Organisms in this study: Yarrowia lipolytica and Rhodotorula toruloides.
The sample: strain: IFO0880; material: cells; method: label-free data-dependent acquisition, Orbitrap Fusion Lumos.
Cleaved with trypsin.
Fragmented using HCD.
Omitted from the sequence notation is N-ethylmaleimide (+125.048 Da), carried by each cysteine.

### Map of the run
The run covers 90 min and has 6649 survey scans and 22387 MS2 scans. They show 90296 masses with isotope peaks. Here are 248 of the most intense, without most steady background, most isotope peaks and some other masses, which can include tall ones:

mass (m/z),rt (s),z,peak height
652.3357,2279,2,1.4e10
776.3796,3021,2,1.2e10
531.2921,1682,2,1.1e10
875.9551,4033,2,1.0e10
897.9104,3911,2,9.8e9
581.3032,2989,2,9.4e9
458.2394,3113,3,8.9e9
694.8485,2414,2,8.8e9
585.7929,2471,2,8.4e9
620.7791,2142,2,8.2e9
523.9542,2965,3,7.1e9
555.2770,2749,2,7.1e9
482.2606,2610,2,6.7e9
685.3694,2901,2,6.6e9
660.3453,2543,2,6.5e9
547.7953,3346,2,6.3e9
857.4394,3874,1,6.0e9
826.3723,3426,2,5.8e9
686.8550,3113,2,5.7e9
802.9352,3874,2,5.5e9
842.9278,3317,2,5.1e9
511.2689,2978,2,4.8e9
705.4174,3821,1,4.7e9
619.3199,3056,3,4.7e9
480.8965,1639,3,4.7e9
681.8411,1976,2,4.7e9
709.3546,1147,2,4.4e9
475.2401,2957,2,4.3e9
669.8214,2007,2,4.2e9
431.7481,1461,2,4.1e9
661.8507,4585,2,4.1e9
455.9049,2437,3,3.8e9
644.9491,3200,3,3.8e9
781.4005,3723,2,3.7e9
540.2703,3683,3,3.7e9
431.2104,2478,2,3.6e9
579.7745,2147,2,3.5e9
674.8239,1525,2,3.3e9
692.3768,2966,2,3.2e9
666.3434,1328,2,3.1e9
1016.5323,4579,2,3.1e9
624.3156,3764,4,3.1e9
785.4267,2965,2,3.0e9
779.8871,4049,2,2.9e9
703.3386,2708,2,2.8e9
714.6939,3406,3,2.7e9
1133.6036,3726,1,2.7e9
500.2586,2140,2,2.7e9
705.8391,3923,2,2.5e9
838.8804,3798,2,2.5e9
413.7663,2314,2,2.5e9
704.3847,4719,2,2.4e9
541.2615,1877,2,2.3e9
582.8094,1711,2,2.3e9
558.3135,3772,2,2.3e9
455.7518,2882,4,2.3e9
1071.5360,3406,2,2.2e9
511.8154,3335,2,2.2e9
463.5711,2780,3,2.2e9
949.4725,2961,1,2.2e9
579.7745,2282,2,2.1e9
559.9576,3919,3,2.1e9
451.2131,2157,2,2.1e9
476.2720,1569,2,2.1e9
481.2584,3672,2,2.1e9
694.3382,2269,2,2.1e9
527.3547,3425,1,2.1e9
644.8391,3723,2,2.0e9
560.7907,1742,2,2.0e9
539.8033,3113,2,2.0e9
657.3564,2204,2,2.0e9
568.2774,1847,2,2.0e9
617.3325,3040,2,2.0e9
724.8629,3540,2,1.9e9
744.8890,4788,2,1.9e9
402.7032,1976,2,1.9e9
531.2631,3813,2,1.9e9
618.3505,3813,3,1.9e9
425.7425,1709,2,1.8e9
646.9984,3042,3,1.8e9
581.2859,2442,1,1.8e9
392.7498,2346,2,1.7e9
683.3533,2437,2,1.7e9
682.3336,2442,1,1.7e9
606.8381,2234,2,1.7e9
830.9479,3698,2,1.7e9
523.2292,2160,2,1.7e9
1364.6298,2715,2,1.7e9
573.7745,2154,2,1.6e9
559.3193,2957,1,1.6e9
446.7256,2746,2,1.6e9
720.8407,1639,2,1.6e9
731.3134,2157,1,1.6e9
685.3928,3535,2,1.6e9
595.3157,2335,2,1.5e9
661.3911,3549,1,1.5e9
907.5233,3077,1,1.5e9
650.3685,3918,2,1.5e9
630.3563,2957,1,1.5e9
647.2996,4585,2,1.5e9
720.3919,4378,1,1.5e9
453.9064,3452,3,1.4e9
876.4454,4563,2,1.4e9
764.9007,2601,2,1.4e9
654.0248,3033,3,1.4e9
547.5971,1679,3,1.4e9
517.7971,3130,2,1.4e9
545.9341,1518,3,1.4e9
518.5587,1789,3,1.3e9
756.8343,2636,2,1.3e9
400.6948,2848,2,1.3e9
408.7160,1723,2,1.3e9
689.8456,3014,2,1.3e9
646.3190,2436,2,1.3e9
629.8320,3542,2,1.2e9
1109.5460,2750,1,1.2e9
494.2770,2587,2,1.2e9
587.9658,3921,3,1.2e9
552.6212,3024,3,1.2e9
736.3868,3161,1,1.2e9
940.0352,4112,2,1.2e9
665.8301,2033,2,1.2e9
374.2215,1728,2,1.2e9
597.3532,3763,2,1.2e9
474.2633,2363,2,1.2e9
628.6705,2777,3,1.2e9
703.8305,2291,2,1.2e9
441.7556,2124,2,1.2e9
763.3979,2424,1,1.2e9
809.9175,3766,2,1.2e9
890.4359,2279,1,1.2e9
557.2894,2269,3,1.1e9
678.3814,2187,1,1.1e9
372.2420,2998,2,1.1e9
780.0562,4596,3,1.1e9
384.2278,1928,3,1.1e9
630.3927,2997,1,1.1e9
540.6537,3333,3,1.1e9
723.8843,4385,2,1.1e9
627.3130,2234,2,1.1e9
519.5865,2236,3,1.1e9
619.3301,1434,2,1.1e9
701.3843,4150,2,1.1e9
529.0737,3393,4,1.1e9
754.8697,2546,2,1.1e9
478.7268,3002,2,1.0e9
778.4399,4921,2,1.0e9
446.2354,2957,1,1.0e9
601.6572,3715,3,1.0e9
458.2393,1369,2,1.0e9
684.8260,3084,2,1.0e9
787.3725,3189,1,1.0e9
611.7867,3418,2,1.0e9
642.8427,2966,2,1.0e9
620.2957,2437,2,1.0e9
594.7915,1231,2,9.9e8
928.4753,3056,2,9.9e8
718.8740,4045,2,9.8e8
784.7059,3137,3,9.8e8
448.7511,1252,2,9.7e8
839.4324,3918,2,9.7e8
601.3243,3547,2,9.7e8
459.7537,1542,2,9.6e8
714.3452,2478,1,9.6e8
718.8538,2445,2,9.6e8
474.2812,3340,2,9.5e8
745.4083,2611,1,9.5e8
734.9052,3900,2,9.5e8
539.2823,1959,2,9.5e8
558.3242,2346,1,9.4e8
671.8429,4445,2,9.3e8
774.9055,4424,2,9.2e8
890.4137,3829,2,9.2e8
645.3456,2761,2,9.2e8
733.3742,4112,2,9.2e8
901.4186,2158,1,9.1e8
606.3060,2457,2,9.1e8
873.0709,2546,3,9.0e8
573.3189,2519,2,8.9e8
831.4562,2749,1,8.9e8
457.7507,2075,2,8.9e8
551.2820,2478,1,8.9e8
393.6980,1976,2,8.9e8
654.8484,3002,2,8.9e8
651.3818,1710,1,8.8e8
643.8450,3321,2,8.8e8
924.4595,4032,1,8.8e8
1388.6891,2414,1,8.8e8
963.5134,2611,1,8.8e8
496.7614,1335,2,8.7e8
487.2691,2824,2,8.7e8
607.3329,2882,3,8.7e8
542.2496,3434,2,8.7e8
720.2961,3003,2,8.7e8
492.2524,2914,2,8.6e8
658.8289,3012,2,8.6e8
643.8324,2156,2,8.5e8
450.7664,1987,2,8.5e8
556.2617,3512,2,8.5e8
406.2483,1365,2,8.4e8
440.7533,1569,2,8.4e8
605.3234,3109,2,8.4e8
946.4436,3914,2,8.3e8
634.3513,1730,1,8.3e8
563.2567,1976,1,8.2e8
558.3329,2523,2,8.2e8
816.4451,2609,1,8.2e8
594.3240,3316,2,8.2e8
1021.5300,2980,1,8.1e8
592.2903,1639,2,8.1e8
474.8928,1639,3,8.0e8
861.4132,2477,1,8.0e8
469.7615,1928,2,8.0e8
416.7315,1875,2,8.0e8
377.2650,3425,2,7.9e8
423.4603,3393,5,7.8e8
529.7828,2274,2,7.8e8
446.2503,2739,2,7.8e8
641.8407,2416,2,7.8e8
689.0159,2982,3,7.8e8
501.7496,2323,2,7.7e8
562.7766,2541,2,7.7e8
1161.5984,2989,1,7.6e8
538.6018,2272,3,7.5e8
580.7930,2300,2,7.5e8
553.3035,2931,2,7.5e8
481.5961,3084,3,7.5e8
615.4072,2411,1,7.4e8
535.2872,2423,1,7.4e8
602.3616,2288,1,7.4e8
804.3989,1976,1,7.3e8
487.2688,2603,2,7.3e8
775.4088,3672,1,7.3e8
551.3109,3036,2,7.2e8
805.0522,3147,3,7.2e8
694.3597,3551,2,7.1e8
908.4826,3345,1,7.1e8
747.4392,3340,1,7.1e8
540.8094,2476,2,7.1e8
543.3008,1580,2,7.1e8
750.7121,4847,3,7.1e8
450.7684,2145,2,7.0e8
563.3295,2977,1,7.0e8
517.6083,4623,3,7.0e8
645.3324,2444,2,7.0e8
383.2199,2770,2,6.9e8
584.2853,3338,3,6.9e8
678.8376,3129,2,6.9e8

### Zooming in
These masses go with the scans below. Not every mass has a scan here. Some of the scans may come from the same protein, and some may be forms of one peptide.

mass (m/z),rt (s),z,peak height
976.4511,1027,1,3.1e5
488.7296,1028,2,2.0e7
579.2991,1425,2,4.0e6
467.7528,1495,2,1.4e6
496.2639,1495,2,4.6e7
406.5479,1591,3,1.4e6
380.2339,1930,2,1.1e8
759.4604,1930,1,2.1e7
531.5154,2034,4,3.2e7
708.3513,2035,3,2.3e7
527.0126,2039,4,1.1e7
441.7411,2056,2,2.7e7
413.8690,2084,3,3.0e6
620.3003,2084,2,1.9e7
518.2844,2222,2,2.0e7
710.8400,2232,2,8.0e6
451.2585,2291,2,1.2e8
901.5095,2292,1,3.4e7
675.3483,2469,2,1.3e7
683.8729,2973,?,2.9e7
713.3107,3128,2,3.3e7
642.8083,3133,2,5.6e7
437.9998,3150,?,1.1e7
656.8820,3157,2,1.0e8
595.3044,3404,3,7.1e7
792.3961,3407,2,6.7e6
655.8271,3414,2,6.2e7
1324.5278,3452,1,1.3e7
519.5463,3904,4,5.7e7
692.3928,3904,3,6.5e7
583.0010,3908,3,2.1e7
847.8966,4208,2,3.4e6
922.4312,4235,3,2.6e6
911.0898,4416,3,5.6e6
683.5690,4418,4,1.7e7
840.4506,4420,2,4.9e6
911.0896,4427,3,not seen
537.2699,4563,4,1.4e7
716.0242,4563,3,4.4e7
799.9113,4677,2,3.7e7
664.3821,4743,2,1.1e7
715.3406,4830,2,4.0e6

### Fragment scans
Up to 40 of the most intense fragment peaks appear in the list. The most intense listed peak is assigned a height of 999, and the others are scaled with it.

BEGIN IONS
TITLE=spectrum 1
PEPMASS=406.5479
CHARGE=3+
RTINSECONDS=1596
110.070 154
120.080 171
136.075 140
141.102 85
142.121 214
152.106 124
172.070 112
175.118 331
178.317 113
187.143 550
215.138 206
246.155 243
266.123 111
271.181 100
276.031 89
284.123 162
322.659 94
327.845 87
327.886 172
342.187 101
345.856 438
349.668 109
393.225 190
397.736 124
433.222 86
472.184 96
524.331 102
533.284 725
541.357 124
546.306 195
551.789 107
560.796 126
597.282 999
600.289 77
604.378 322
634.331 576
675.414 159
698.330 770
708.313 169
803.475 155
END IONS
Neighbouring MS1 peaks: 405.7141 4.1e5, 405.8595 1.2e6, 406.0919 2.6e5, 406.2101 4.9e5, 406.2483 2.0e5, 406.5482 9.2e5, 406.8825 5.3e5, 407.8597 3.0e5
Assignments:
a2	141.102
b3	284.123
b5	472.184
y11-H2O^2	551.789
y11^2	560.796
y5	604.378
y6	675.414
y8	803.475
Candidate sequences:
1) PADMGAATSRIK [85%]
2) something else [15%]
Protein: PRA1 family protein (AAT19DRAFT_13506, A0A2T0AES1)

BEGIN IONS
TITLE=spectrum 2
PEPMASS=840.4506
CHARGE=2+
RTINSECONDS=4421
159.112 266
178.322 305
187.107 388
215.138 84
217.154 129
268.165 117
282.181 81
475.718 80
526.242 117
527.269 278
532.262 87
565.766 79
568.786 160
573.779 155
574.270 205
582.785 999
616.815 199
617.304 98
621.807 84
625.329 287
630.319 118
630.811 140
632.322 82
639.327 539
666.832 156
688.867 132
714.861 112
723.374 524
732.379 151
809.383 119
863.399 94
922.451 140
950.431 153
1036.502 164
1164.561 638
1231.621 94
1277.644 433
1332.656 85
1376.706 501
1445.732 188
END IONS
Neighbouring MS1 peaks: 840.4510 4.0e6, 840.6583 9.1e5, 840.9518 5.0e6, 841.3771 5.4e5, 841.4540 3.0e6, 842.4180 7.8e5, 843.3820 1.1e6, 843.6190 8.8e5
Assignments:
int VS-CO	159.112
int VS	187.107
b2	215.138
y2	217.154
b11-H2O^2	573.779
b11-NH3^2	574.270
b11^2	582.785
b12-H2O^2	630.319
b12-NH3^2	630.811
b12^2	639.327
b13^2	688.867
b14-H2O^2	723.374
b14^2	732.379
b8	809.383
b9	922.451
b10	1036.502
b11	1164.561
b12	1277.644
b13	1376.706
b14-H2O	1445.732
Candidate sequences:
1) LTSPTHGDLNQLVSVV [99%]
Protein: a variant or close relative of Tubulin beta chain (RHTO0S_14e04038g, A0A061BKD4)

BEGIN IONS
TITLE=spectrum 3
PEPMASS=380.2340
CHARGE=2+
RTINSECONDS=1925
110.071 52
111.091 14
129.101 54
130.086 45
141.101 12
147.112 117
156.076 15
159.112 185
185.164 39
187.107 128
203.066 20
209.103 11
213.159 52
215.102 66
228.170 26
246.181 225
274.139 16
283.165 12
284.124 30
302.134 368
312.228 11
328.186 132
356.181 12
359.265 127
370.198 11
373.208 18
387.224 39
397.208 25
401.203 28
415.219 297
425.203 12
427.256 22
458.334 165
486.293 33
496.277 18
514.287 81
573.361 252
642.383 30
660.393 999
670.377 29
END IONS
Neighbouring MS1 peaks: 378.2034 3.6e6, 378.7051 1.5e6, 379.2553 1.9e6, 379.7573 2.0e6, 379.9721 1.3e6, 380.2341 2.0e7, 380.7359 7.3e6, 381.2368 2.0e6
Assignments:
y1-H2O	129.101
y1-NH3	130.086
y1	147.112
a2	159.112
int VL-CO	185.164
b2	187.107
int SD	203.066
int VL	213.159
int DV	215.102
y2-H2O	228.170
y2	246.181
a3	274.139
b3-H2O	284.124
b3	302.134
int VLV	312.228
int DVL	328.186
y3	359.265
a4	373.208
b4	401.203
int SDVL	415.219
int DVLV	427.256
y4	458.334
a5	486.293
b5-H2O	496.277
b5	514.287
y5	573.361
y6-H2O	642.383
y6	660.393
Candidate sequences:
1) VSDVLVK [99%]
Protein: Importin-95 (AAT19DRAFT_10624, A0A2S9ZZB5)

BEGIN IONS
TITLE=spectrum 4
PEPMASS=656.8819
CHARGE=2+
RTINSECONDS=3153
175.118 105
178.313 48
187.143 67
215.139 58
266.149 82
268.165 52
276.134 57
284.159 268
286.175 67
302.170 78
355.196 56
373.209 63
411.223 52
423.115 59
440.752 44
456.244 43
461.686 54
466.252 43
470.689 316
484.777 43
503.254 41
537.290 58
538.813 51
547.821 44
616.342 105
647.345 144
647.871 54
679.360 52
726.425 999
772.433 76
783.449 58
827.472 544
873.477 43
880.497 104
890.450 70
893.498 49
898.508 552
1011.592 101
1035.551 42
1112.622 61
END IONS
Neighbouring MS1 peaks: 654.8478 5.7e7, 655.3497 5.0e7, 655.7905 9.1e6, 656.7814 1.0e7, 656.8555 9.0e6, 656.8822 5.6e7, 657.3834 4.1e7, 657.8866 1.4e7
Assignments:
y1	175.118
int TL-CO	187.143
int TL	215.139
int TLA-H2O	268.165
b3-H2O	284.159
int TLA	286.175
b3	302.170
int STLA	373.209
y9-H2O^2	440.752
y11-H2O^2	547.821
prec-H2O^2	647.871
y7	726.425
y8	827.472
y9-H2O	880.497
y9	898.508
y10	1011.592
Candidate sequences:
1) LSTLATPAAQLAR [99%]
Protein: Proteophosphoglycan ppg4 (FGENESH: predicted gene_13.142, A0A0K3CT94)

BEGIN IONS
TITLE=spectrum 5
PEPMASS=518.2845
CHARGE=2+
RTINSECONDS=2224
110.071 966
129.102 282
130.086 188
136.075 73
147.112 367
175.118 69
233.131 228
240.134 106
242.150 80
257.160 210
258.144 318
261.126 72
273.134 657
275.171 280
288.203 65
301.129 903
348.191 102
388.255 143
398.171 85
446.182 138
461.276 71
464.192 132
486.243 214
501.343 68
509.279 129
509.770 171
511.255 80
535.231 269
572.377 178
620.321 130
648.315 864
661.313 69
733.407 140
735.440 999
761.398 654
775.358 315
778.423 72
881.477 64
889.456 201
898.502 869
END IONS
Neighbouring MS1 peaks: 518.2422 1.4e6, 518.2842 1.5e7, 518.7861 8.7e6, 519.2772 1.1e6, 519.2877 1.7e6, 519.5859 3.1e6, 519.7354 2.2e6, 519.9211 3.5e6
Assignments:
imm(H)	110.071
y1-H2O	129.102
y1-NH3	130.086
imm(Y)	136.075
y1	147.112
int LQ	242.150
y2-H2O	257.160
y2-NH3	258.144
a2	273.134
y2	275.171
b2	301.129
int YAL	348.191
y3	388.255
int YYA	398.171
b3-H2O	446.182
int YALL	461.276
b3	464.192
y4	501.343
prec-H2O^2	509.279
prec-NH3^2	509.770
int YYAL	511.255
b4	535.231
y5	572.377
a5	620.321
b5	648.315
a6	733.407
y6	735.440
b6	761.398
y7-NH3	881.477
b7	889.456
y7	898.502
Candidate sequences:
1) HYYALLQK [99%]
Protein: Protein farnesyltransferase/geranylgeranyltransferase type-1 subunit alpha (FGENESH: predicted gene_2.132, A0A0K3C8X1)

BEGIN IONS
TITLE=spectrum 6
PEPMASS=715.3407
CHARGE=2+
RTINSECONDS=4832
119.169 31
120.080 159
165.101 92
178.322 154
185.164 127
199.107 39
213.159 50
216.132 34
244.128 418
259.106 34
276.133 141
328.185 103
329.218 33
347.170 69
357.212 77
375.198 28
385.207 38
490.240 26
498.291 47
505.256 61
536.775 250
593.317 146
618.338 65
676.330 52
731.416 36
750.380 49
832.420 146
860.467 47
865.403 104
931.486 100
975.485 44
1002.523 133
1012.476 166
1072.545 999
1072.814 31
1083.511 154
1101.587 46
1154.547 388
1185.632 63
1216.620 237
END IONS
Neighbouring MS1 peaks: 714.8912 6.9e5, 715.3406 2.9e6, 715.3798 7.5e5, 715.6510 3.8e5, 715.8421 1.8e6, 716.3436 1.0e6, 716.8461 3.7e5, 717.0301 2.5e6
Assignments:
imm(F)	120.080
b2-NH3	259.106
b2	276.133
b3	347.170
y3	375.198
y6	750.380
y7	865.403
y8	1012.476
y9	1083.511
y10	1154.547
Candidate sequences:
1) FQAAFDFLDEAR [99%]
Protein: protein-tyrosine-phosphatase (AAT19DRAFT_16437, A0A2T0A3E2)
Probable second peptide in the scan: SGVLPDELLAQMR, charge 2, m/z 714.88; its peaks: b3 244.128, b4 357.212, y4 505.256, y5 618.338, y7 860.467, y8 975.485, y9 1072.545, y10 1185.632

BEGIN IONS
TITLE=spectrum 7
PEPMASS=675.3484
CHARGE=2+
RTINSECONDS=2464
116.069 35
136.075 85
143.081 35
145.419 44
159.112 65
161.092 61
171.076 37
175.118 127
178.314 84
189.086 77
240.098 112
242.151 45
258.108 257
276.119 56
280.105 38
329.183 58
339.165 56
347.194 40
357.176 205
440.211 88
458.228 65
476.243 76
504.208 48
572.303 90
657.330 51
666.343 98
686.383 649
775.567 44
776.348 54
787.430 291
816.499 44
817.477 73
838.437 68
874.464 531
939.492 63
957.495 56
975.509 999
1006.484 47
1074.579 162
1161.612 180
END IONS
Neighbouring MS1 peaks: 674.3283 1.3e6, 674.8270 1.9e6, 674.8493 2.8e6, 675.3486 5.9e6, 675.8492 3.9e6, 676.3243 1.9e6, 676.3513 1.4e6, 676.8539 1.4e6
Assignments:
a2	161.092
b2-H2O	171.076
y1	175.118
b2	189.086
b3-H2O	258.108
b3	276.119
b4-H2O	357.176
b5-H2O	458.228
y5-NH3	572.303
prec-H2O^2	666.343
y6	686.383
y7	787.430
y9-H2O	957.495
y9	975.509
y10	1074.579
y11	1161.612
Candidate sequences:
1) TSSVTSTPLSVDR [99%]
Protein: protein-tyrosine-phosphatase (AAT19DRAFT_16437, A0A2T0A3E2)

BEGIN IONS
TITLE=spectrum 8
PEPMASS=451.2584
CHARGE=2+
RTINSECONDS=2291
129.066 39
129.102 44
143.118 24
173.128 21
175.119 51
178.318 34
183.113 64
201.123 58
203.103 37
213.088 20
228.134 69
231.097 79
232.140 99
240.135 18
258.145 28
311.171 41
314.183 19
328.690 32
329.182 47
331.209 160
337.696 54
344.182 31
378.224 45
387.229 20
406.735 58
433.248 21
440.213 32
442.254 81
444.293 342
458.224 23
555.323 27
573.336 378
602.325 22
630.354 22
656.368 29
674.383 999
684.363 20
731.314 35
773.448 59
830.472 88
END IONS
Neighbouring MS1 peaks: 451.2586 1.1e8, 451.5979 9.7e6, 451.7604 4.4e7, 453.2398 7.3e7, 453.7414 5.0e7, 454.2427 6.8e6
Assignments:
b2	129.066
int VT-CO	173.128
y1	175.119
int VT-H2O	183.113
int VT	201.123
int TE-CO	203.103
int TE-H2O	213.088
b3	228.134
int TE	231.097
y2	232.140
int GVT-H2O	240.135
int GVT	258.145
b4-H2O	311.171
y3-NH3	314.183
y6-H2O^2	328.690
b4	329.182
y3	331.209
y6^2	337.696
int TEI	344.182
y7-H2O^2	378.224
y7^2	387.229
y8-H2O^2	406.735
b5-H2O	440.213
prec-H2O^2	442.254
y4	444.293
b5	458.224
y5-H2O	555.323
y5	573.336
y6-H2O	656.368
y6	674.383
y7	773.448
y8	830.472
Candidate sequences:
1) AGVTEIVGR [99%]
Protein: Small nuclear ribonucleoprotein (Rt10032_c05g2427, A0A511KDF1)

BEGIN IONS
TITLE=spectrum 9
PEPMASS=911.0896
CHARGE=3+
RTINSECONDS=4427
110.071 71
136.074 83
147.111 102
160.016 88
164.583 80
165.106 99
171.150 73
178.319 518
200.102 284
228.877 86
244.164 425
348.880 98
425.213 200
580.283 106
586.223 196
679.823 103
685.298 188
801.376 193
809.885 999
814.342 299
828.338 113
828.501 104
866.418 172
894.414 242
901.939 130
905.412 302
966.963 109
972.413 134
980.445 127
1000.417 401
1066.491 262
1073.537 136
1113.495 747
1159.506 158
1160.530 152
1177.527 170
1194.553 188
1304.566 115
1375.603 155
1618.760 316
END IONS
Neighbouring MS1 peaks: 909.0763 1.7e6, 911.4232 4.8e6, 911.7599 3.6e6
Assignments:
imm(H)	110.071
y1	147.111
y2	244.164
int PNNV	425.213
b5	586.223
b6	685.298
y14-NH3^2	801.376
y14^2	809.885
b7	814.342
y15^2	866.418
y7	894.414
prec-NH3^3	905.412
a8	972.413
b8	1000.417
y9	1066.491
y18^2	1073.537
b9	1113.495
b19^2	1159.506
y10-NH3	1177.527
y10	1194.553
y14	1618.760
Candidate sequences:
1) N(deam)ADHFVEWIPNNVQTAHCDVAPK [95%]
Protein: Tubulin beta chain (RHTO0S_14e04038g, A0A061BKD4)

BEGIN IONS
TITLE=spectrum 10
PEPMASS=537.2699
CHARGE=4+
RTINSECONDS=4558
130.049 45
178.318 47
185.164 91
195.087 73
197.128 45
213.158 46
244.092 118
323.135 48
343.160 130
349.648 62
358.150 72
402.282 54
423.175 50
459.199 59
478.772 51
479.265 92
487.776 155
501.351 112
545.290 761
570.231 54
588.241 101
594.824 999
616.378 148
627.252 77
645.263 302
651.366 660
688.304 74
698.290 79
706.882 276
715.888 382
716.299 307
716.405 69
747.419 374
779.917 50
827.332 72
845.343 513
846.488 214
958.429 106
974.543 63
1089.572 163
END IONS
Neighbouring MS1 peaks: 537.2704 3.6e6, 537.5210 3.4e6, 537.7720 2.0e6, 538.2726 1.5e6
Assignments:
int LV-CO	185.164
b2	195.087
int LV	213.158
int DQ	244.092
b6^2	323.135
int VDQ	343.160
b7-H2O^2	349.648
b3	358.150
y3	402.282
b8^2	423.175
b4	459.199
y8-H2O^2	478.772
y8-NH3^2	479.265
y8^2	487.776
y4	501.351
y9^2	545.290
b5-H2O	570.231
b5	588.241
y10^2	594.824
y5	616.378
b6-H2O	627.252
b6	645.263
y11^2	651.366
a7	688.304
b7-H2O	698.290
y12-H2O^2	706.882
y12^2	715.888
b7	716.299
y6	747.419
y14^2	779.917
b8-H2O	827.332
b8	845.343
y7	846.488
b9	958.429
y8	974.543
y9	1089.572
Candidate sequences:
1) GHYTEGAELVDQVMDVVRK [99%]
Protein: Tubulin beta chain (RHTO0S_14e04038g, A0A061BKD4)

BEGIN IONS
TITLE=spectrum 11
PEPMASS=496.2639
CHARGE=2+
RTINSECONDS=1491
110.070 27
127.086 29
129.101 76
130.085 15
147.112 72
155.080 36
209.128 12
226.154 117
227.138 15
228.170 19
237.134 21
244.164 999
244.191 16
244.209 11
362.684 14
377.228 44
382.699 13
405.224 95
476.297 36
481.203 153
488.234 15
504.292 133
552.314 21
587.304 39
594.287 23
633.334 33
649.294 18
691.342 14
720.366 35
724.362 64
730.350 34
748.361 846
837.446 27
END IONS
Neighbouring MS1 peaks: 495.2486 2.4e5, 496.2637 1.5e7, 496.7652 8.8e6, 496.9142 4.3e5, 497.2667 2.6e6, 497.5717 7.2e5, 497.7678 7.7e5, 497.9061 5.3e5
Assignments:
imm(H)	110.070
a2	127.086
y1-H2O	129.101
y1-NH3	130.085
y1	147.112
b2	155.080
y2-H2O	226.154
y2-NH3	227.138
int HV	237.134
y2	244.164
y6^2	362.684
a4	377.228
b4	405.224
a5	476.297
int HVED	481.203
y4	488.234
b5	504.292
y5	587.304
b6	633.334
int PLHVED	691.342
a7	720.366
y6	724.362
b7-H2O	730.350
b7	748.361
y7	837.446
Candidate sequences:
1) GPLHVEDPK [99%]
Protein: BY PROTMAP: gi|472588103|gb|EMS25575.1| nucleolar protein Nop52 variant [Rhodosporidium toruloides NP11] gi|647403620|emb|CDR49718.1| RHTO0S30e00936g1_1 [Rhodosporidium toruloides] (FGENESH: predicted gene_8.3, A0A0K3CI43)

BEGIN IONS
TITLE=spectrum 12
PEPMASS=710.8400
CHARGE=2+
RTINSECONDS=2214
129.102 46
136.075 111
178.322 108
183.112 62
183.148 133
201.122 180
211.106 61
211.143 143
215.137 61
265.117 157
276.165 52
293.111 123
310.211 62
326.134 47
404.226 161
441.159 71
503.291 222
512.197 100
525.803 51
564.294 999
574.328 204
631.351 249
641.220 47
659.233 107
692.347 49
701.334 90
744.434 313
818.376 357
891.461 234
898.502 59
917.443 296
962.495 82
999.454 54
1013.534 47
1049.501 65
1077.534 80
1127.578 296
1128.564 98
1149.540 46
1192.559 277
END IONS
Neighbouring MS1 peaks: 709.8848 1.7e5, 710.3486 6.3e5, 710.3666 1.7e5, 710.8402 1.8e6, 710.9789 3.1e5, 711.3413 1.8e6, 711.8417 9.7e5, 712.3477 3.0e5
Assignments:
a2	201.122
b2-H2O	211.106
y2	276.165
b3-H2O	326.134
y3	404.226
b4-H2O	441.159
y4	503.291
b5-H2O	512.197
y5	631.351
b6-H2O	659.233
y6	744.434
y7	891.461
y8-CH4SO	898.502
y8	962.495
b9-H2O	999.454
y9-CH4SO	1013.534
y9	1077.534
y10-CH4SO	1128.564
y10	1192.559
Candidate sequences:
1) EVDDAM(ox)LQVQTR [98%]
Protein: a variant or close relative of Tubulin beta chain (RHTO0S_14e04038g, A0A061BKD4)

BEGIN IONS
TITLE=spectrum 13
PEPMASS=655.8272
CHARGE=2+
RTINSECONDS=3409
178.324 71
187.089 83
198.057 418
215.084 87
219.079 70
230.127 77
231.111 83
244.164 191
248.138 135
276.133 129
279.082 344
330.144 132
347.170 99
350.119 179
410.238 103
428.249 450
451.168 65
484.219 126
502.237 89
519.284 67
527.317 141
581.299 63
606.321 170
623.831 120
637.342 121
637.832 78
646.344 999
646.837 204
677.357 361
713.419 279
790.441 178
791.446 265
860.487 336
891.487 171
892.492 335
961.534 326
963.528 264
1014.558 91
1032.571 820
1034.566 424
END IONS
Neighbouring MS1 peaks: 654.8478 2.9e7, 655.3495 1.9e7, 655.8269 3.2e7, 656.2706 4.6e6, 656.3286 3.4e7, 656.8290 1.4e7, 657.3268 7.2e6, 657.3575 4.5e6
Assignments:
b2-CH4SO	215.084
y2	244.164
b2	279.082
b3	350.119
y4-H2O	410.238
y4	428.249
b4	451.168
y5	527.317
y11-H2O^2	581.299
prec-CH4SO^2	623.831
y7	713.419
y8	860.487
y9	961.534
y10-H2O	1014.558
y10	1032.571
Candidate sequences:
1) MM(ox)ATFSVVPSPK [50%]
2) M(ox)MATFSVVPSPK [45%]
Localization is not certain.
Protein: Tubulin beta chain (RHTO0S_14e04038g, A0A061BKD4)
Probable second peptide in the scan: QFAATIASSVSAR, charge 2, m/z 654.85; its peaks: b2 276.133, b3 347.170, y5 519.284, y6 606.321, y7 677.357, y8 790.441, y9 891.487

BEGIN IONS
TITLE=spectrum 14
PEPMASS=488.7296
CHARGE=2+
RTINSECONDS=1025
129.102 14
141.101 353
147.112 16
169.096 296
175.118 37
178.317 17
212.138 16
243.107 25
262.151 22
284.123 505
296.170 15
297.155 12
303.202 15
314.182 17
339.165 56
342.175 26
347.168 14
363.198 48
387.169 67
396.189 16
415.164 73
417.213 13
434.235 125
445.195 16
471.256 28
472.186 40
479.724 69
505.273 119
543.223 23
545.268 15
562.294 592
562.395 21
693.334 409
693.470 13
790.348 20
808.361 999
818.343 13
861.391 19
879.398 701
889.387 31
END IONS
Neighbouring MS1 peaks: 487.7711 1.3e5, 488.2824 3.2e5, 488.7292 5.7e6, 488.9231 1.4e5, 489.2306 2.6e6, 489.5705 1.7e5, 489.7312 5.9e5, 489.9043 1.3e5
Against scan 1, this peptide measures about 241.18 Da lighter. The peaks in common include that scan's b3 and b5. Shifted by that mass: scan 1's y5 to 363.198 (y3 here), y6 to 434.235 (y4 here), y8 to 562.294 (y6 here).
Assignments:
a2	141.101
b2	169.096
y1	175.118
y2	262.151
b3	284.123
y7^2	347.168
y3	363.198
a4	387.169
b4	415.164
y4-NH3	417.213
y4	434.235
b5	472.186
prec-H2O^2	479.724
y5	505.273
b6	543.223
y6-NH3	545.268
y6	562.294
y7	693.334
y8-H2O	790.348
y8	808.361
y9-H2O	861.391
y9	879.398
Candidate sequences:
1) PADMGAATSR [99%]
Protein: PRA1 family protein (AAT19DRAFT_13506, A0A2T0AES1)

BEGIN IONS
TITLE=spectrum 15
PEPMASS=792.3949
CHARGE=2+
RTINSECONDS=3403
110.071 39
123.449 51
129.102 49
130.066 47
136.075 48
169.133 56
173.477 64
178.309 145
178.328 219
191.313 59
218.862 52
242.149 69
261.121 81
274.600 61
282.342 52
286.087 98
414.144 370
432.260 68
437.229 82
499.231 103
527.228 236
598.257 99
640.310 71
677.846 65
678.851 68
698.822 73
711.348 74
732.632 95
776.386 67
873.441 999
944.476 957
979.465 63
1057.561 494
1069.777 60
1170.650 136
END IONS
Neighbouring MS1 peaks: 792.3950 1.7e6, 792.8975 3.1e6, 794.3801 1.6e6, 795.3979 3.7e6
Assignments:
y1-H2O	129.102
int QL	242.149
b2	286.087
b3	414.144
y3	432.260
y8^2	437.229
a4	499.231
b4	527.228
b5	640.310
b6	711.348
y7	776.386
y8	873.441
y9	944.476
y10	1057.561
y11	1170.650
Candidate sequences:
1) GCQLIAPSAADREK [99%]
Protein: RHTO0S17e00782g1_1 (RHTO0S_17e00782g, A0A061BED6)

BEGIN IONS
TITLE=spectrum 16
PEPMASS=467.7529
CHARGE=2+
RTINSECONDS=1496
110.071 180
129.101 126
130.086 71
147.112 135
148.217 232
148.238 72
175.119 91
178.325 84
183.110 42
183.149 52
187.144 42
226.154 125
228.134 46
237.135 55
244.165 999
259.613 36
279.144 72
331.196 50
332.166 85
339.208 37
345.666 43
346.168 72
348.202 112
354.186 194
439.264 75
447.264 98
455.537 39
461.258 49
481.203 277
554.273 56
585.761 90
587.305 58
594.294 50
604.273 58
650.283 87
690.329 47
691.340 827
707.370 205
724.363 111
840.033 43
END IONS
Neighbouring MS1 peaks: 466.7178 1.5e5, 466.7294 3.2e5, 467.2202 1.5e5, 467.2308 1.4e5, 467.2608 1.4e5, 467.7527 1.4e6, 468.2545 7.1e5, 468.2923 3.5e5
Against scan 11, this peptide measures about 57.02 Da lighter. The two peak together, so the shorter may have broken off the longer in the ion source. Shared peaks include scan 11's y1, y2, y5 and y6. Shifted by that mass: scan 11's b4 to 348.202 (b3 here), b5 to 447.264 (b4 here), b7 to 691.340 (b6 here).
Assignments:
imm(H)	110.071
y1-H2O	129.101
y1-NH3	130.086
y1	147.112
a2	183.149
y2-H2O	226.154
int HV	237.135
y2	244.165
b6^2	346.168
b3	348.202
b4	447.264
int HVED	481.203
y5	587.305
b6	691.340
y6	724.363
Candidate sequences:
1) PLHVEDPK [98%]
Protein: BY PROTMAP: gi|472588103|gb|EMS25575.1| nucleolar protein Nop52 variant [Rhodosporidium toruloides NP11] gi|647403620|emb|CDR49718.1| RHTO0S30e00936g1_1 [Rhodosporidium toruloides] (FGENESH: predicted gene_8.3, A0A0K3CI43)

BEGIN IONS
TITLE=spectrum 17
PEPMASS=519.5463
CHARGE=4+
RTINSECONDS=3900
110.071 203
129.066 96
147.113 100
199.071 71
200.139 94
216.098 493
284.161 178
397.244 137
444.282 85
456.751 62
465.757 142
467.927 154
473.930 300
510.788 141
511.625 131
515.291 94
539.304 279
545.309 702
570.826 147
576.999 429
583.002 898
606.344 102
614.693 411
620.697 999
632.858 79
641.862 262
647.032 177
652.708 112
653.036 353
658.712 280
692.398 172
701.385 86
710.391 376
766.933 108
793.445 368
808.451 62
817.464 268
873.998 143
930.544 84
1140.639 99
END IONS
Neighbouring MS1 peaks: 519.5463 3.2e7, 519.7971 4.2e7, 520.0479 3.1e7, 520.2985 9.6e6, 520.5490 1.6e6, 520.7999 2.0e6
Assignments:
imm(H)	110.071
y1	147.113
b2-NH3	199.071
b2	216.098
y4	444.282
y8-H2O^2	456.751
y8^2	465.757
y13^3	473.930
y14^3	511.625
prec-NH3^4	515.291
y15^3	545.309
y10^2	570.826
y16^3	583.002
y11^2	606.344
y17^3	620.697
b12-H2O^2	632.858
b12^2	641.862
y18^3	658.712
y6	692.398
y13-H2O^2	701.385
y13^2	710.391
y14^2	766.933
y15-H2O^2	808.451
y15^2	817.464
y16^2	873.998
y17^2	930.544
y10	1140.639
Candidate sequences:
1) TNILTLHAAPLHTFTPTVK [99%]
Protein: RHTO0S17e00782g1_1 (RHTO0S_17e00782g, A0A061BED6)

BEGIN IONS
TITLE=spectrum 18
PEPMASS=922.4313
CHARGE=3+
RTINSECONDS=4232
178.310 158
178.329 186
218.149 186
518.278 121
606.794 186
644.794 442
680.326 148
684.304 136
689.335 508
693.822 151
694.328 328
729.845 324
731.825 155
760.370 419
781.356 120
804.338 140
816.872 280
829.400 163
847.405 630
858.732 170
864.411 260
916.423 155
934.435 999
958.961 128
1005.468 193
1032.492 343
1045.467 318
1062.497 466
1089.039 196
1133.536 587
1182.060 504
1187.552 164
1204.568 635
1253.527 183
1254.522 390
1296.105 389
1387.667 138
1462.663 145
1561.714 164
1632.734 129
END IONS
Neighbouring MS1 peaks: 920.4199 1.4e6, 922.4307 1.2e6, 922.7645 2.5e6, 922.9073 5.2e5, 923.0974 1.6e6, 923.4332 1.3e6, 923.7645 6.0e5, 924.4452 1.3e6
Assignments:
y2	218.149
y4	518.278
b7-H2O	684.304
y6	689.335
b13^2	731.825
y7	760.370
b14^2	781.356
b15^2	816.872
y8-H2O	829.400
y8	847.405
y24^3	864.411
b17^2	916.423
y9	934.435
y18^2	958.961
b9	1005.468
y19^2	1032.492
y10-NH3	1045.467
y10	1062.497
y20^2	1089.039
y11	1133.536
y22^2	1182.060
y12-NH3	1187.552
y12	1204.568
y24^2	1296.105
b13	1462.663
b14	1561.714
b15	1632.734
Candidate sequences:
1) SSPMGELFRPDNMVAAQSSAGNNWAK [99%]
Protein: Tubulin beta chain (RHTO0S_14e04038g, A0A061BKD4)

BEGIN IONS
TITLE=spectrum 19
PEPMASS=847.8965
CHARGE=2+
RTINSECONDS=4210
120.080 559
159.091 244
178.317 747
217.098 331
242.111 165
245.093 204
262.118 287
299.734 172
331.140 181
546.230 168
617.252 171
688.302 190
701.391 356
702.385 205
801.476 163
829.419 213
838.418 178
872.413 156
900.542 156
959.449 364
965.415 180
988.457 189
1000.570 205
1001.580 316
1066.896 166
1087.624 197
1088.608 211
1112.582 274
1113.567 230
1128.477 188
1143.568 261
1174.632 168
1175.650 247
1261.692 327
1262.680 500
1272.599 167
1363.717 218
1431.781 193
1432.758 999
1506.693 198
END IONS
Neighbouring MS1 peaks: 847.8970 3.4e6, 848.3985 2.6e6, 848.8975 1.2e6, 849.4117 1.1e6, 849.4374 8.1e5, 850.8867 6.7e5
Assignments:
b3-H2O	242.111
y6	617.252
y7	688.302
y9	872.413
y10	959.449
y12	1143.568
y13	1272.599
y15	1506.693
Candidate sequences:
1) TSAYEALSALATHSASD [90%]
Protein: Importin-95 (AAT19DRAFT_10624, A0A2S9ZZB5)

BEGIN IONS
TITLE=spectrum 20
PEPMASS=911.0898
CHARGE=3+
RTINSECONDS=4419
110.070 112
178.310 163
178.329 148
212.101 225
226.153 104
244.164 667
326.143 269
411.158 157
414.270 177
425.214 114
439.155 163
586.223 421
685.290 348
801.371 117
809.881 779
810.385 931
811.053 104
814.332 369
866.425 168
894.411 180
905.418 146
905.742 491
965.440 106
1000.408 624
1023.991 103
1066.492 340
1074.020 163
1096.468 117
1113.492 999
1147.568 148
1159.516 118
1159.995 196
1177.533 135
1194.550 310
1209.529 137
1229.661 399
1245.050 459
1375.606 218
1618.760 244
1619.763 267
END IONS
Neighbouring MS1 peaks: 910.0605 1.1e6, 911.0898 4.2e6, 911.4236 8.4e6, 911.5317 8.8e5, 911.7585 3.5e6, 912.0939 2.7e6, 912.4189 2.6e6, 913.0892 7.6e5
Same precursor as scan 9 and at about the same time. Shared peaks include scan 9's b9, y2, y7, y9, y10, y14, y14^2 and y15^2.
Assignments:
imm(H)	110.070
int PN	212.101
y2-H2O	226.153
y2	244.164
int PNN	326.143
a4	411.158
y4	414.270
int PNNV	425.214
b4	439.155
b5	586.223
b6	685.290
y14-NH3^2	801.371
y14^2	809.881
y14^2 isotope	810.385
b7	814.332
y15^2	866.425
y7	894.411
prec-NH3^3	905.418
y8	965.440
b8	1000.408
y17^2	1023.991
y9	1066.492
b9-NH3	1096.468
b9	1113.492
y10-NH3	1177.533
y10	1194.550
y14	1618.760
y14 isotope	1619.763
Candidate sequences:
1) N(deam)ADHFVEWIPNNVQTAHCDVAPK [95%]
Protein: Tubulin beta chain (RHTO0S_14e04038g, A0A061BKD4)

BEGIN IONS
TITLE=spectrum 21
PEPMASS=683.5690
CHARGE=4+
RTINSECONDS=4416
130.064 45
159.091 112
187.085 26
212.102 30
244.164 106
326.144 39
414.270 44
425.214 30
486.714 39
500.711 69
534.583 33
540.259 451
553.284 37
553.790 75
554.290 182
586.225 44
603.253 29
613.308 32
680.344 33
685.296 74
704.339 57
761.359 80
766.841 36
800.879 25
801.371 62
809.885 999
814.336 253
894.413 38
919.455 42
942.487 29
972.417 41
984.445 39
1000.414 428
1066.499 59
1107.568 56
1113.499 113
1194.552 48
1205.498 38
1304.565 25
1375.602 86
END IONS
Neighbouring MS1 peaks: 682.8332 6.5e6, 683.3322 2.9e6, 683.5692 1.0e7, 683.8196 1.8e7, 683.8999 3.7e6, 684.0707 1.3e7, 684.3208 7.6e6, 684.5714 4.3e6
The same neutral mass as scan 9, in a different charge state and at about the same time. Shared peaks include that scan's b7, b8, b9, y2, y7, y9, y10 and y14^2.
Assignments:
imm(W)	159.091
int PN	212.102
y2	244.164
int PNN	326.144
y4	414.270
int PNNV	425.214
b8^2	500.711
y14^3	540.259
b5	586.225
b6	685.296
y12^2	704.339
y13^2	761.359
y14-H2O^2	800.879
y14-NH3^2	801.371
y14^2	809.885
b7	814.336
y7	894.413
a8	972.417
b8	1000.414
y9	1066.499
b9	1113.499
y10	1194.552
Candidate sequences:
1) N(deam)ADHFVEWIPNNVQTAHCDVAPK [90%]
Protein: Tubulin beta chain (RHTO0S_14e04038g, A0A061BKD4)

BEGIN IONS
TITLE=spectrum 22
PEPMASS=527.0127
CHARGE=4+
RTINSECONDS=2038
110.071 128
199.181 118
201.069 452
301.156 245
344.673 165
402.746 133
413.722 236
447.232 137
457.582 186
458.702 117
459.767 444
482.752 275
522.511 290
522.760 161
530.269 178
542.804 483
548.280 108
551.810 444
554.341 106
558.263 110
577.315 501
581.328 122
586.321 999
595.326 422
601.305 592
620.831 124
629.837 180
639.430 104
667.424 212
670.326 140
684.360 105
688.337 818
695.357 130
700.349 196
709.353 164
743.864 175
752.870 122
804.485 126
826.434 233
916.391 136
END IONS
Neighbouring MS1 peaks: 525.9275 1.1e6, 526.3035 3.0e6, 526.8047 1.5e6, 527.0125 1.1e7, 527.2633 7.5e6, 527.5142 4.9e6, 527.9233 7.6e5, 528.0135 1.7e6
Assignments:
imm(H)	110.071
y6^2	301.156
y7^2	344.673
b7^2	402.746
y4	447.232
y8^2	458.702
b9^2	459.767
prec-H2O^4	522.511
prec-NH3^4	522.760
y5	530.269
b11-H2O^2	542.804
b11^2	551.810
b5	554.341
b12-H2O^2	586.321
b12^2	595.326
y6	601.305
a6	639.430
b6	667.424
y7-H2O	670.326
y7	688.337
b13-H2O^2	700.349
b13^2	709.353
b14-H2O^2	743.864
b14^2	752.870
b7	804.485
y8	916.391
Candidate sequences:
1) RVLGQLHGGPSSCSAT(-h2o)GTNR [80%]
2) something else [20%]
Protein: Protease 1 (P15636, Achromobacter lyticus), a common contaminant, if the peptide is right

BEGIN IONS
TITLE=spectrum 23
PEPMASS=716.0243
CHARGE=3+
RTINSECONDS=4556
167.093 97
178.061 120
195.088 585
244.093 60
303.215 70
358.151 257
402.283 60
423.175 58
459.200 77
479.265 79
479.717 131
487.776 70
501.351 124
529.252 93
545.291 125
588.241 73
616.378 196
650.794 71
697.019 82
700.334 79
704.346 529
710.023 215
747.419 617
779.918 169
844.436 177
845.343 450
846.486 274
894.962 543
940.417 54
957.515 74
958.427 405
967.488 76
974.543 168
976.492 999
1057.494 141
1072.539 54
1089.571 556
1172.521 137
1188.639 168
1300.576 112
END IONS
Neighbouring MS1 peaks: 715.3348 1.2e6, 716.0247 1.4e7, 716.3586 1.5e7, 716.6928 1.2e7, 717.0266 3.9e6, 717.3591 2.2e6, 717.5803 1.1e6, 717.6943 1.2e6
Same neutral mass as scan 10, in a different charge state and at about the same time. The peaks in common include that scan's y5, y6, y7, y8, y8^2, y9, y9^2 and y14^2.
Assignments:
a2	167.093
b2	195.088
int DQ	244.093
y2	303.215
b3	358.151
y3	402.283
b8^2	423.175
b4	459.200
y8-NH3^2	479.265
b9^2	479.717
y8^2	487.776
y4	501.351
b10^2	529.252
y9^2	545.291
b5	588.241
y5	616.378
b12^2	650.794
y18^3	697.019
b13^2	700.334
prec-H2O^3	710.023
y6	747.419
y14^2	779.918
y15^2	844.436
b8	845.343
y7	846.486
y16^2	894.962
b9-H2O	940.417
y8-NH3	957.515
b9	958.427
y17-H2O^2	967.488
y8	974.543
y17^2	976.492
b10	1057.494
y9-NH3	1072.539
y9	1089.571
b11	1172.521
y10	1188.639
b12	1300.576
Candidate sequences:
1) GHYTEGAELVDQVMDVVRK [99%]
Protein: Tubulin beta chain (RHTO0S_14e04038g, A0A061BKD4)

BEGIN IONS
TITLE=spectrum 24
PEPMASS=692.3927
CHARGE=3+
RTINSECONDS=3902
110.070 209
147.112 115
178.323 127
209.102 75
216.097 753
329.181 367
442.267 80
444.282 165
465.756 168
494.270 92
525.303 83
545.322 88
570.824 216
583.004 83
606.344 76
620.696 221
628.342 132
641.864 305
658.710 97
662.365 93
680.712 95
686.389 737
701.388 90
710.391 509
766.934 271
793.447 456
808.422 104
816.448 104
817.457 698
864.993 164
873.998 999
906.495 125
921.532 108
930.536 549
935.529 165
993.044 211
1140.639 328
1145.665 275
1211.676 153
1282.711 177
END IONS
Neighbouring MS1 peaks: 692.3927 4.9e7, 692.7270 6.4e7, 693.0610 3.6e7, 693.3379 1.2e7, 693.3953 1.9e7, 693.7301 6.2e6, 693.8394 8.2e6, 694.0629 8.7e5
The same neutral mass as scan 17, in a different charge state and at about the same time. Recurring here: that scan's y13^2, y14^2, y15^2, y16^2, y16^3, y17^2, y17^3 and y18^3.
Assignments:
imm(H)	110.070
y1	147.112
int HA	209.102
b2	216.097
b3	329.181
b4	442.267
y4	444.282
y8^2	465.756
b5-H2O	525.303
y5	545.322
y10^2	570.824
y16^3	583.004
y11^2	606.344
y17^3	620.696
b12^2	641.864
y18^3	658.710
prec-H2O^3	686.389
y13-H2O^2	701.388
y13^2	710.391
y14^2	766.934
b7	793.447
b15^2	816.448
y15^2	817.457
y16-H2O^2	864.993
y16^2	873.998
b17-H2O^2	906.495
y17-H2O^2	921.532
y17^2	930.536
b9	935.529
y10	1140.639
b11	1145.665
y11	1211.676
b12	1282.711
Candidate sequences:
1) TNILTLHAAPLHTFTPTVK [99%]
Protein: RHTO0S17e00782g1_1 (RHTO0S_17e00782g, A0A061BED6)

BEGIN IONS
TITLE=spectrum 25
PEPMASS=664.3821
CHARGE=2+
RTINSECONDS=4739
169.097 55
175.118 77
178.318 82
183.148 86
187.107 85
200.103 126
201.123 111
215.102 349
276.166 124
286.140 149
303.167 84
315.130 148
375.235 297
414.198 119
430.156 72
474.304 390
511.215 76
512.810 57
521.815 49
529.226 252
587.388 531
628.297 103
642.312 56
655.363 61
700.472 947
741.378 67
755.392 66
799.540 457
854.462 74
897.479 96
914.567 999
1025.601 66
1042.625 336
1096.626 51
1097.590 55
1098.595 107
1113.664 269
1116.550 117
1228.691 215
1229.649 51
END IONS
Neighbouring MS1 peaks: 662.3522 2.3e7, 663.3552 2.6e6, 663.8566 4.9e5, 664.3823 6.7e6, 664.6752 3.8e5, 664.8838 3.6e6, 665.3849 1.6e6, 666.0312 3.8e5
Assignments:
y1	175.118
a2	187.107
int AQ	200.103
int VT	201.123
b2	215.102
y2	276.166
b3	286.140
int DAQ	315.130
y3	375.235
b4	414.198
int DAQD	430.156
y4	474.304
b5-H2O	511.215
y9-H2O^2	512.810
y9^2	521.815
b5	529.226
y5	587.388
b6	628.297
y6	700.472
b7	741.378
y7	799.540
b8	854.462
y8	914.567
y9-NH3	1025.601
y9	1042.625
y10	1113.664
y11	1228.691
Candidate sequences:
1) VDAQDVLLVVTR [99%]
Protein: Impact family protein (FGENESH: predicted gene_17.123, A0A0K3CP61)

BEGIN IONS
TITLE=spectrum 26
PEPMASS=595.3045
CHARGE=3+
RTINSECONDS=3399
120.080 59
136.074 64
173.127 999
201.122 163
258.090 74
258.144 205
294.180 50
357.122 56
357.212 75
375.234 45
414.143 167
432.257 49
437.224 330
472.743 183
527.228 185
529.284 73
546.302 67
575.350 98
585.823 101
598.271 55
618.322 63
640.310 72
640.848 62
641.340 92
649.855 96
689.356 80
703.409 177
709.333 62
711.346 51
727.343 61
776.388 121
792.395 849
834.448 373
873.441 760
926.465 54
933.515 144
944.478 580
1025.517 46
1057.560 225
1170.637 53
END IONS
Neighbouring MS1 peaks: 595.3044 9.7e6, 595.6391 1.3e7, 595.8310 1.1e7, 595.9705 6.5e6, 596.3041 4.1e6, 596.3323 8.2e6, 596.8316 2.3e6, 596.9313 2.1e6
Against scan 15, this peptide measures about 200.12 Da heavier. The peaks in common include that scan's y3, y7, y8, y8^2, y9, y10 and y11. Moved by the same mass: that scan's b4 to 727.343 (b6 here).
Assignments:
a2	173.127
b2	201.122
b3	258.144
int CQ	357.122
int GCQ	414.143
y3	432.257
y8^2	437.224
y9^2	472.743
int LGCQ	527.228
y10^2	529.284
y11^2	585.823
y5	618.322
y12-H2O^2	640.848
y12-NH3^2	641.340
y12^2	649.855
y6	689.356
b6-H2O	709.333
b6	727.343
y7	776.388
y14^2	792.395
y8	873.441
y9-H2O	926.465
y9	944.478
y10	1057.560
y11	1170.637
Candidate sequences:
1) SLGCQLIAPSAADREK [99%]
Protein: RHTO0S17e00782g1_1 (RHTO0S_17e00782g, A0A061BED6)
Probable second peptide in the scan: SGLVMQSIVTR, charge 2, m/z 595.83; its peaks: b4 357.212, y3 375.234, y5 575.350, y6 703.409, y7 834.448, y8 933.515

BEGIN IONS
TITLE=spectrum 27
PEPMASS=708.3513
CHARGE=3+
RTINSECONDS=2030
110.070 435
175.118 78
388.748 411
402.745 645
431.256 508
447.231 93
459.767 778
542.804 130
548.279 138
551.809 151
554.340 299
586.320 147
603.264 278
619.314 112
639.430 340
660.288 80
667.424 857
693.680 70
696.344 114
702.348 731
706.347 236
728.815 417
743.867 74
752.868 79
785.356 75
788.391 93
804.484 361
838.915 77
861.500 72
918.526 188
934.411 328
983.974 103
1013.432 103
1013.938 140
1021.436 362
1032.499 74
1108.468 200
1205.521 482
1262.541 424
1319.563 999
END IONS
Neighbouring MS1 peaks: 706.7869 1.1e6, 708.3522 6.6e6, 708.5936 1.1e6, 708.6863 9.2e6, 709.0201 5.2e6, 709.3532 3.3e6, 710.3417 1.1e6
Assignments:
imm(H)	110.070
y1	175.118
b7^2	402.745
b8^2	431.256
y4	447.231
b9^2	459.767
b11-H2O^2	542.804
y5	548.279
b11^2	551.809
b5	554.340
b12-H2O^2	586.320
y11^2	603.264
y6	619.314
a6	639.430
y13^2	660.288
b6	667.424
prec-H2O^3	702.348
y7	706.347
y14^2	728.815
b14-H2O^2	743.867
b14^2	752.868
y15^2	785.356
b15^2	788.391
b7	804.484
b16^2	838.915
b8	861.500
b9	918.526
y8	934.411
y19^2	983.974
y9	1021.436
y10	1108.468
y11	1205.521
y12	1262.541
y13	1319.563
Candidate sequences:
1) RVLGQLHGGPSSCSATGTNR [99%]
Protein: Protease 1 (P15636, Achromobacter lyticus), a common contaminant

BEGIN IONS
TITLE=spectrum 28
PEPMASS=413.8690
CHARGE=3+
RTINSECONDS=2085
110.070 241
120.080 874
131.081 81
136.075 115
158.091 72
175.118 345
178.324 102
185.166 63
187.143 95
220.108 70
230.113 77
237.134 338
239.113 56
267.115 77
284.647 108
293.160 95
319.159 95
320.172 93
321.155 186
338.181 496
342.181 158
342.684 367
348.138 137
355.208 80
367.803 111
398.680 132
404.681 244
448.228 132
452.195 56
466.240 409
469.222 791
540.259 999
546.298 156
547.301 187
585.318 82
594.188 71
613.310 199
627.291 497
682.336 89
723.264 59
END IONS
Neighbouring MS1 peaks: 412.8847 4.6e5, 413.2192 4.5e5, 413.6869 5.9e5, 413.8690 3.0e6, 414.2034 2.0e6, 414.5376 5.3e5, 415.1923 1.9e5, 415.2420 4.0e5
Assignments:
imm(H)	110.070
imm(F)	120.080
imm(Y)	136.075
y1-NH3	158.091
y1	175.118
int TQ	230.113
b2	237.134
int HT	239.113
b3-H2O	320.172
y2-NH3	321.155
b3	338.181
b4-H2O	448.228
y3-NH3	452.195
b4	466.240
y3	469.222
y4	540.259
b5	613.310
y5	627.291
b6-H2O	682.336
Candidate sequences:
1) VHTQFSAMYR [98%]
Protein: Tubulin beta chain (RHTO0S_14e04038g, A0A061BKD4)

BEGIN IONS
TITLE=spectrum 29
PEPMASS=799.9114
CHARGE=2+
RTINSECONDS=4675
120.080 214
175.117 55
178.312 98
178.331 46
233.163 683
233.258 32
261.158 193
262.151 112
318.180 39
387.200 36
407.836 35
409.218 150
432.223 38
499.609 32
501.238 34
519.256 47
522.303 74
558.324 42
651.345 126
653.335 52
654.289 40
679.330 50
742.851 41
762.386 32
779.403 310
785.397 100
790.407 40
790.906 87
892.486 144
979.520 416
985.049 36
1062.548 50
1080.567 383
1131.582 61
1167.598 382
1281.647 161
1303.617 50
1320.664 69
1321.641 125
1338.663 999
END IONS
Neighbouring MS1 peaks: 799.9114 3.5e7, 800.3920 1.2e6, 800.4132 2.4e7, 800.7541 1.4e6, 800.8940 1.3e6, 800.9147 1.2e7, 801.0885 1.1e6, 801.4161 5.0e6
Assignments:
imm(F)	120.080
y1	175.117
a2	233.163
b2	261.158
y2	262.151
b3	318.180
y3	409.218
b4	432.223
b5	519.256
y4	522.303
y5	651.345
y6	779.403
prec-H2O^2	790.906
y7	892.486
y8	979.520
y9-H2O	1062.548
y9	1080.567
y10	1167.598
y11	1281.647
y12-NH3	1321.641
y12	1338.663
Candidate sequences:
1) FIGNSTSIQELFSR [99%]
Protein: a variant or close relative of Tubulin beta chain (RHTO0S_14e04038g, A0A061BKD4)

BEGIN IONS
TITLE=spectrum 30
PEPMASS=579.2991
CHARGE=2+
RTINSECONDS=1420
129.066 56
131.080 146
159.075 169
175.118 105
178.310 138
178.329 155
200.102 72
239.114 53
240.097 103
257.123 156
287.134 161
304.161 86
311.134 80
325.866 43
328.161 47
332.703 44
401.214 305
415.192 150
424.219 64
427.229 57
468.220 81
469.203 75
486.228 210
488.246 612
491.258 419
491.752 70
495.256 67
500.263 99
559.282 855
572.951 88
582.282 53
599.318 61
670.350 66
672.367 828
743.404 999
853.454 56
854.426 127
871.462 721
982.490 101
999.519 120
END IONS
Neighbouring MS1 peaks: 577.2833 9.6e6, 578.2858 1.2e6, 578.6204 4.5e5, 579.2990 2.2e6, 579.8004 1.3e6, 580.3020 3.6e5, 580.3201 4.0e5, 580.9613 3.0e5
Assignments:
a2	131.080
b2	159.075
y1	175.118
int AQ	200.102
int QQ	257.123
b3	287.134
y2	304.161
int AQQ	328.161
y3	401.214
b4	415.192
y8-H2O^2	427.229
b5-H2O	468.220
b5-NH3	469.203
b5	486.228
y4	488.246
y9-H2O^2	491.258
y9-NH3^2	491.752
y9^2	500.263
y5	559.282
b6-NH3	582.282
b6	599.318
b7	670.350
y6	672.367
y7	743.404
y8-H2O	853.454
y8	871.462
y9-NH3	982.490
y9	999.519
Candidate sequences:
1) SAQQALASPER [99%]
Protein: Proteophosphoglycan ppg4 (FGENESH: predicted gene_13.142, A0A0K3CT94)

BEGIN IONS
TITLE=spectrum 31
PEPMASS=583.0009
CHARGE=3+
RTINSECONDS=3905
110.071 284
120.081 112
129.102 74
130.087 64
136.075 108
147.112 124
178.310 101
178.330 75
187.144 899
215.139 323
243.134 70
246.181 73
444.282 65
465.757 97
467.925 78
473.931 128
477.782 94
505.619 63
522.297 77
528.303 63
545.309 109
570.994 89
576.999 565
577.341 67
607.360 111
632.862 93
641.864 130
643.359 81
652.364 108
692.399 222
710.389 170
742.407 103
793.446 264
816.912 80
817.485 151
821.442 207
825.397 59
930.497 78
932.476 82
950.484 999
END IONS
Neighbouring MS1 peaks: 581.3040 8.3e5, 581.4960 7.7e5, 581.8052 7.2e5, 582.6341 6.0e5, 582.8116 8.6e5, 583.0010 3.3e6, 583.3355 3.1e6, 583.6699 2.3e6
Compared with scan 17, this peptide measures about 328.18 Da lighter. Shared peaks include scan 17's y1, y4, y6, y8^2, y13^2, y13^3 and y15^3. Shifted by that mass, divided by the ion's charge: that scan's b12^2 to 477.782 (b9^2 here).
Assignments:
imm(H)	110.071
imm(F)	120.081
y1-H2O	129.102
y1-NH3	130.087
y1	147.112
a2	187.144
b2	215.139
y2	246.181
y4	444.282
y8^2	465.757
y13^3	473.931
b9^2	477.782
y9^2	522.297
b10^2	528.303
y15^3	545.309
prec-H2O^3	576.999
b6	607.360
y12-H2O^2	632.862
y12^2	641.864
b12-H2O^2	643.359
b12^2	652.364
y6	692.399
y13^2	710.389
b14-H2O^2	742.407
y7	793.446
b8	817.485
y8	930.497
Candidate sequences:
1) LTLHAAPLHTFTPTVK [99%]
Protein: RHTO0S17e00782g1_1 (RHTO0S_17e00782g, A0A061BED6)

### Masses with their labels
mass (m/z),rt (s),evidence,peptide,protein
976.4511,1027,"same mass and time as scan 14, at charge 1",PADMGAATSR,PRA1 family protein (A0A2T0AES1)
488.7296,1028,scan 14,PADMGAATSR,PRA1 family protein (A0A2T0AES1)
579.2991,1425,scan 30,SAQQALASPER,Proteophosphoglycan ppg4 (A0A0K3CT94)
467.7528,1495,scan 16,PLHVEDPK,BY PROTMAP: gi|472588103|gb|EMS25575.1| nucleolar protein Nop52 variant [Rhodosporidium toruloides NP11] gi|647403620|emb|CDR49718.1| RHTO0S30e00936g1_1 [Rhodosporidium toruloides] (A0A0K3CI43)
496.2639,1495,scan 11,GPLHVEDPK,BY PROTMAP: gi|472588103|gb|EMS25575.1| nucleolar protein Nop52 variant [Rhodosporidium toruloides NP11] gi|647403620|emb|CDR49718.1| RHTO0S30e00936g1_1 [Rhodosporidium toruloides] (A0A0K3CI43)
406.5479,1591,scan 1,PADMGAATSRIK,PRA1 family protein (A0A2T0AES1)
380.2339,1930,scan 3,VSDVLVK,Importin-95 (A0A2S9ZZB5)
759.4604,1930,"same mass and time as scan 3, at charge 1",VSDVLVK,Importin-95 (A0A2S9ZZB5)
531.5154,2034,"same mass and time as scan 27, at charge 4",RVLGQLHGGPSSCSATGTNR,"Protease 1 (P15636) of Achromobacter lyticus, a contaminant"
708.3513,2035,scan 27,RVLGQLHGGPSSCSATGTNR,"Protease 1 (P15636) of Achromobacter lyticus, a contaminant"
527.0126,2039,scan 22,RVLGQLHGGPSSCSAT(-h2o)GTNR (uncertain),"Protease 1 (P15636) of Achromobacter lyticus, a contaminant, if the peptide is right"
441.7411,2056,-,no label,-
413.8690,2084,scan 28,VHTQFSAMYR,Tubulin beta chain (A0A061BKD4)
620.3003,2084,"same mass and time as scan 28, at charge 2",VHTQFSAMYR,Tubulin beta chain (A0A061BKD4)
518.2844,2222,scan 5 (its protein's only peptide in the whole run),HYYALLQK,Protein farnesyltransferase/geranylgeranyltransferase type-1 subunit alpha (A0A0K3C8X1) (rests on one peptide)
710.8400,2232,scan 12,EVDDAM(ox)LQVQTR,a variant or close relative of Tubulin beta chain (A0A061BKD4)
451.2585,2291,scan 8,AGVTEIVGR,Small nuclear ribonucleoprotein (A0A511KDF1)
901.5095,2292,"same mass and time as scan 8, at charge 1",AGVTEIVGR,Small nuclear ribonucleoprotein (A0A511KDF1)
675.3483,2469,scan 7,TSSVTSTPLSVDR,protein-tyrosine-phosphatase (A0A2T0A3E2)
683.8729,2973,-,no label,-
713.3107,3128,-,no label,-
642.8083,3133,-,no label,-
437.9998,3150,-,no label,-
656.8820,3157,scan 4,LSTLATPAAQLAR,Proteophosphoglycan ppg4 (A0A0K3CT94)
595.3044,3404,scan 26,SLGCQLIAPSAADREK,RHTO0S17e00782g1_1 (A0A061BED6)
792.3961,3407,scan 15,GCQLIAPSAADREK,RHTO0S17e00782g1_1 (A0A061BED6)
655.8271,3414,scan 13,MM(ox)ATFSVVPSPK (site uncertain),Tubulin beta chain (A0A061BKD4)
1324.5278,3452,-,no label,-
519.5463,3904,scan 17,TNILTLHAAPLHTFTPTVK,RHTO0S17e00782g1_1 (A0A061BED6)
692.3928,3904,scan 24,TNILTLHAAPLHTFTPTVK,RHTO0S17e00782g1_1 (A0A061BED6)
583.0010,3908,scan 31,LTLHAAPLHTFTPTVK,RHTO0S17e00782g1_1 (A0A061BED6)
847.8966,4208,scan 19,TSAYEALSALATHSASD,Importin-95 (A0A2S9ZZB5)
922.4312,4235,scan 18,SSPMGELFRPDNMVAAQSSAGNNWAK,Tubulin beta chain (A0A061BKD4)
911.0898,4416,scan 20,N(deam)ADHFVEWIPNNVQTAHCDVAPK,Tubulin beta chain (A0A061BKD4)
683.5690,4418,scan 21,N(deam)ADHFVEWIPNNVQTAHCDVAPK,Tubulin beta chain (A0A061BKD4)
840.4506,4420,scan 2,LTSPTHGDLNQLVSVV,a variant or close relative of Tubulin beta chain (A0A061BKD4)
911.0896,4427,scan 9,N(deam)ADHFVEWIPNNVQTAHCDVAPK,Tubulin beta chain (A0A061BKD4)
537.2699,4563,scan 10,GHYTEGAELVDQVMDVVRK,Tubulin beta chain (A0A061BKD4)
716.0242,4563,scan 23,GHYTEGAELVDQVMDVVRK,Tubulin beta chain (A0A061BKD4)
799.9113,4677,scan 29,FIGNSTSIQELFSR,a variant or close relative of Tubulin beta chain (A0A061BKD4)
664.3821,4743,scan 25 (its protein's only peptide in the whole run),VDAQDVLLVVTR,Impact family protein (A0A0K3CP61) (rests on one peptide)
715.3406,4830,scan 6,FQAAFDFLDEAR,protein-tyrosine-phosphatase (A0A2T0A3E2)

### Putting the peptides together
- Scans 1 and 14: 2 peptides of PRA1 family protein (AAT19DRAFT_13506, A0A2T0AES1). These scans cover residues 40-51 of its 166 residues.
- Scans 2, 9, 10, 12, 13, 18, 20, 21, 23, 28 and 29: 8 peptides of Tubulin beta chain (RHTO0S_14e04038g, A0A061BKD4) or of its close relatives.
- Scans 3 and 19: 2 peptides of Importin-95 (AAT19DRAFT_10624, A0A2S9ZZB5). These scans cover residues 435-441 and 517-533 of its 865 residues.
- Scans 4 and 30: 2 peptides of Proteophosphoglycan ppg4 (FGENESH: predicted gene_13.142, A0A0K3CT94). These scans cover residues 70-82 and 739-749 of its 1083 residues.
- Scans 6 and 7: 2 peptides of protein-tyrosine-phosphatase (AAT19DRAFT_16437, A0A2T0A3E2). These scans cover residues 534-545 and 713-725 of its 970 residues.
- Scans 11 and 16: 2 peptides of BY PROTMAP: gi|472588103|gb|EMS25575.1| nucleolar protein Nop52 variant [Rhodosporidium toruloides NP11] gi|647403620|emb|CDR49718.1| RHTO0S30e00936g1_1 [Rhodosporidium toruloides] (FGENESH: predicted gene_8.3, A0A0K3CI43). These scans cover residues 217-225 of its 375 residues.
- Scans 15, 17, 24, 26 and 31: 4 peptides of RHTO0S17e00782g1_1 (RHTO0S_17e00782g, A0A061BED6). These scans cover residues 109-127 and 406-421 of its 458 residues.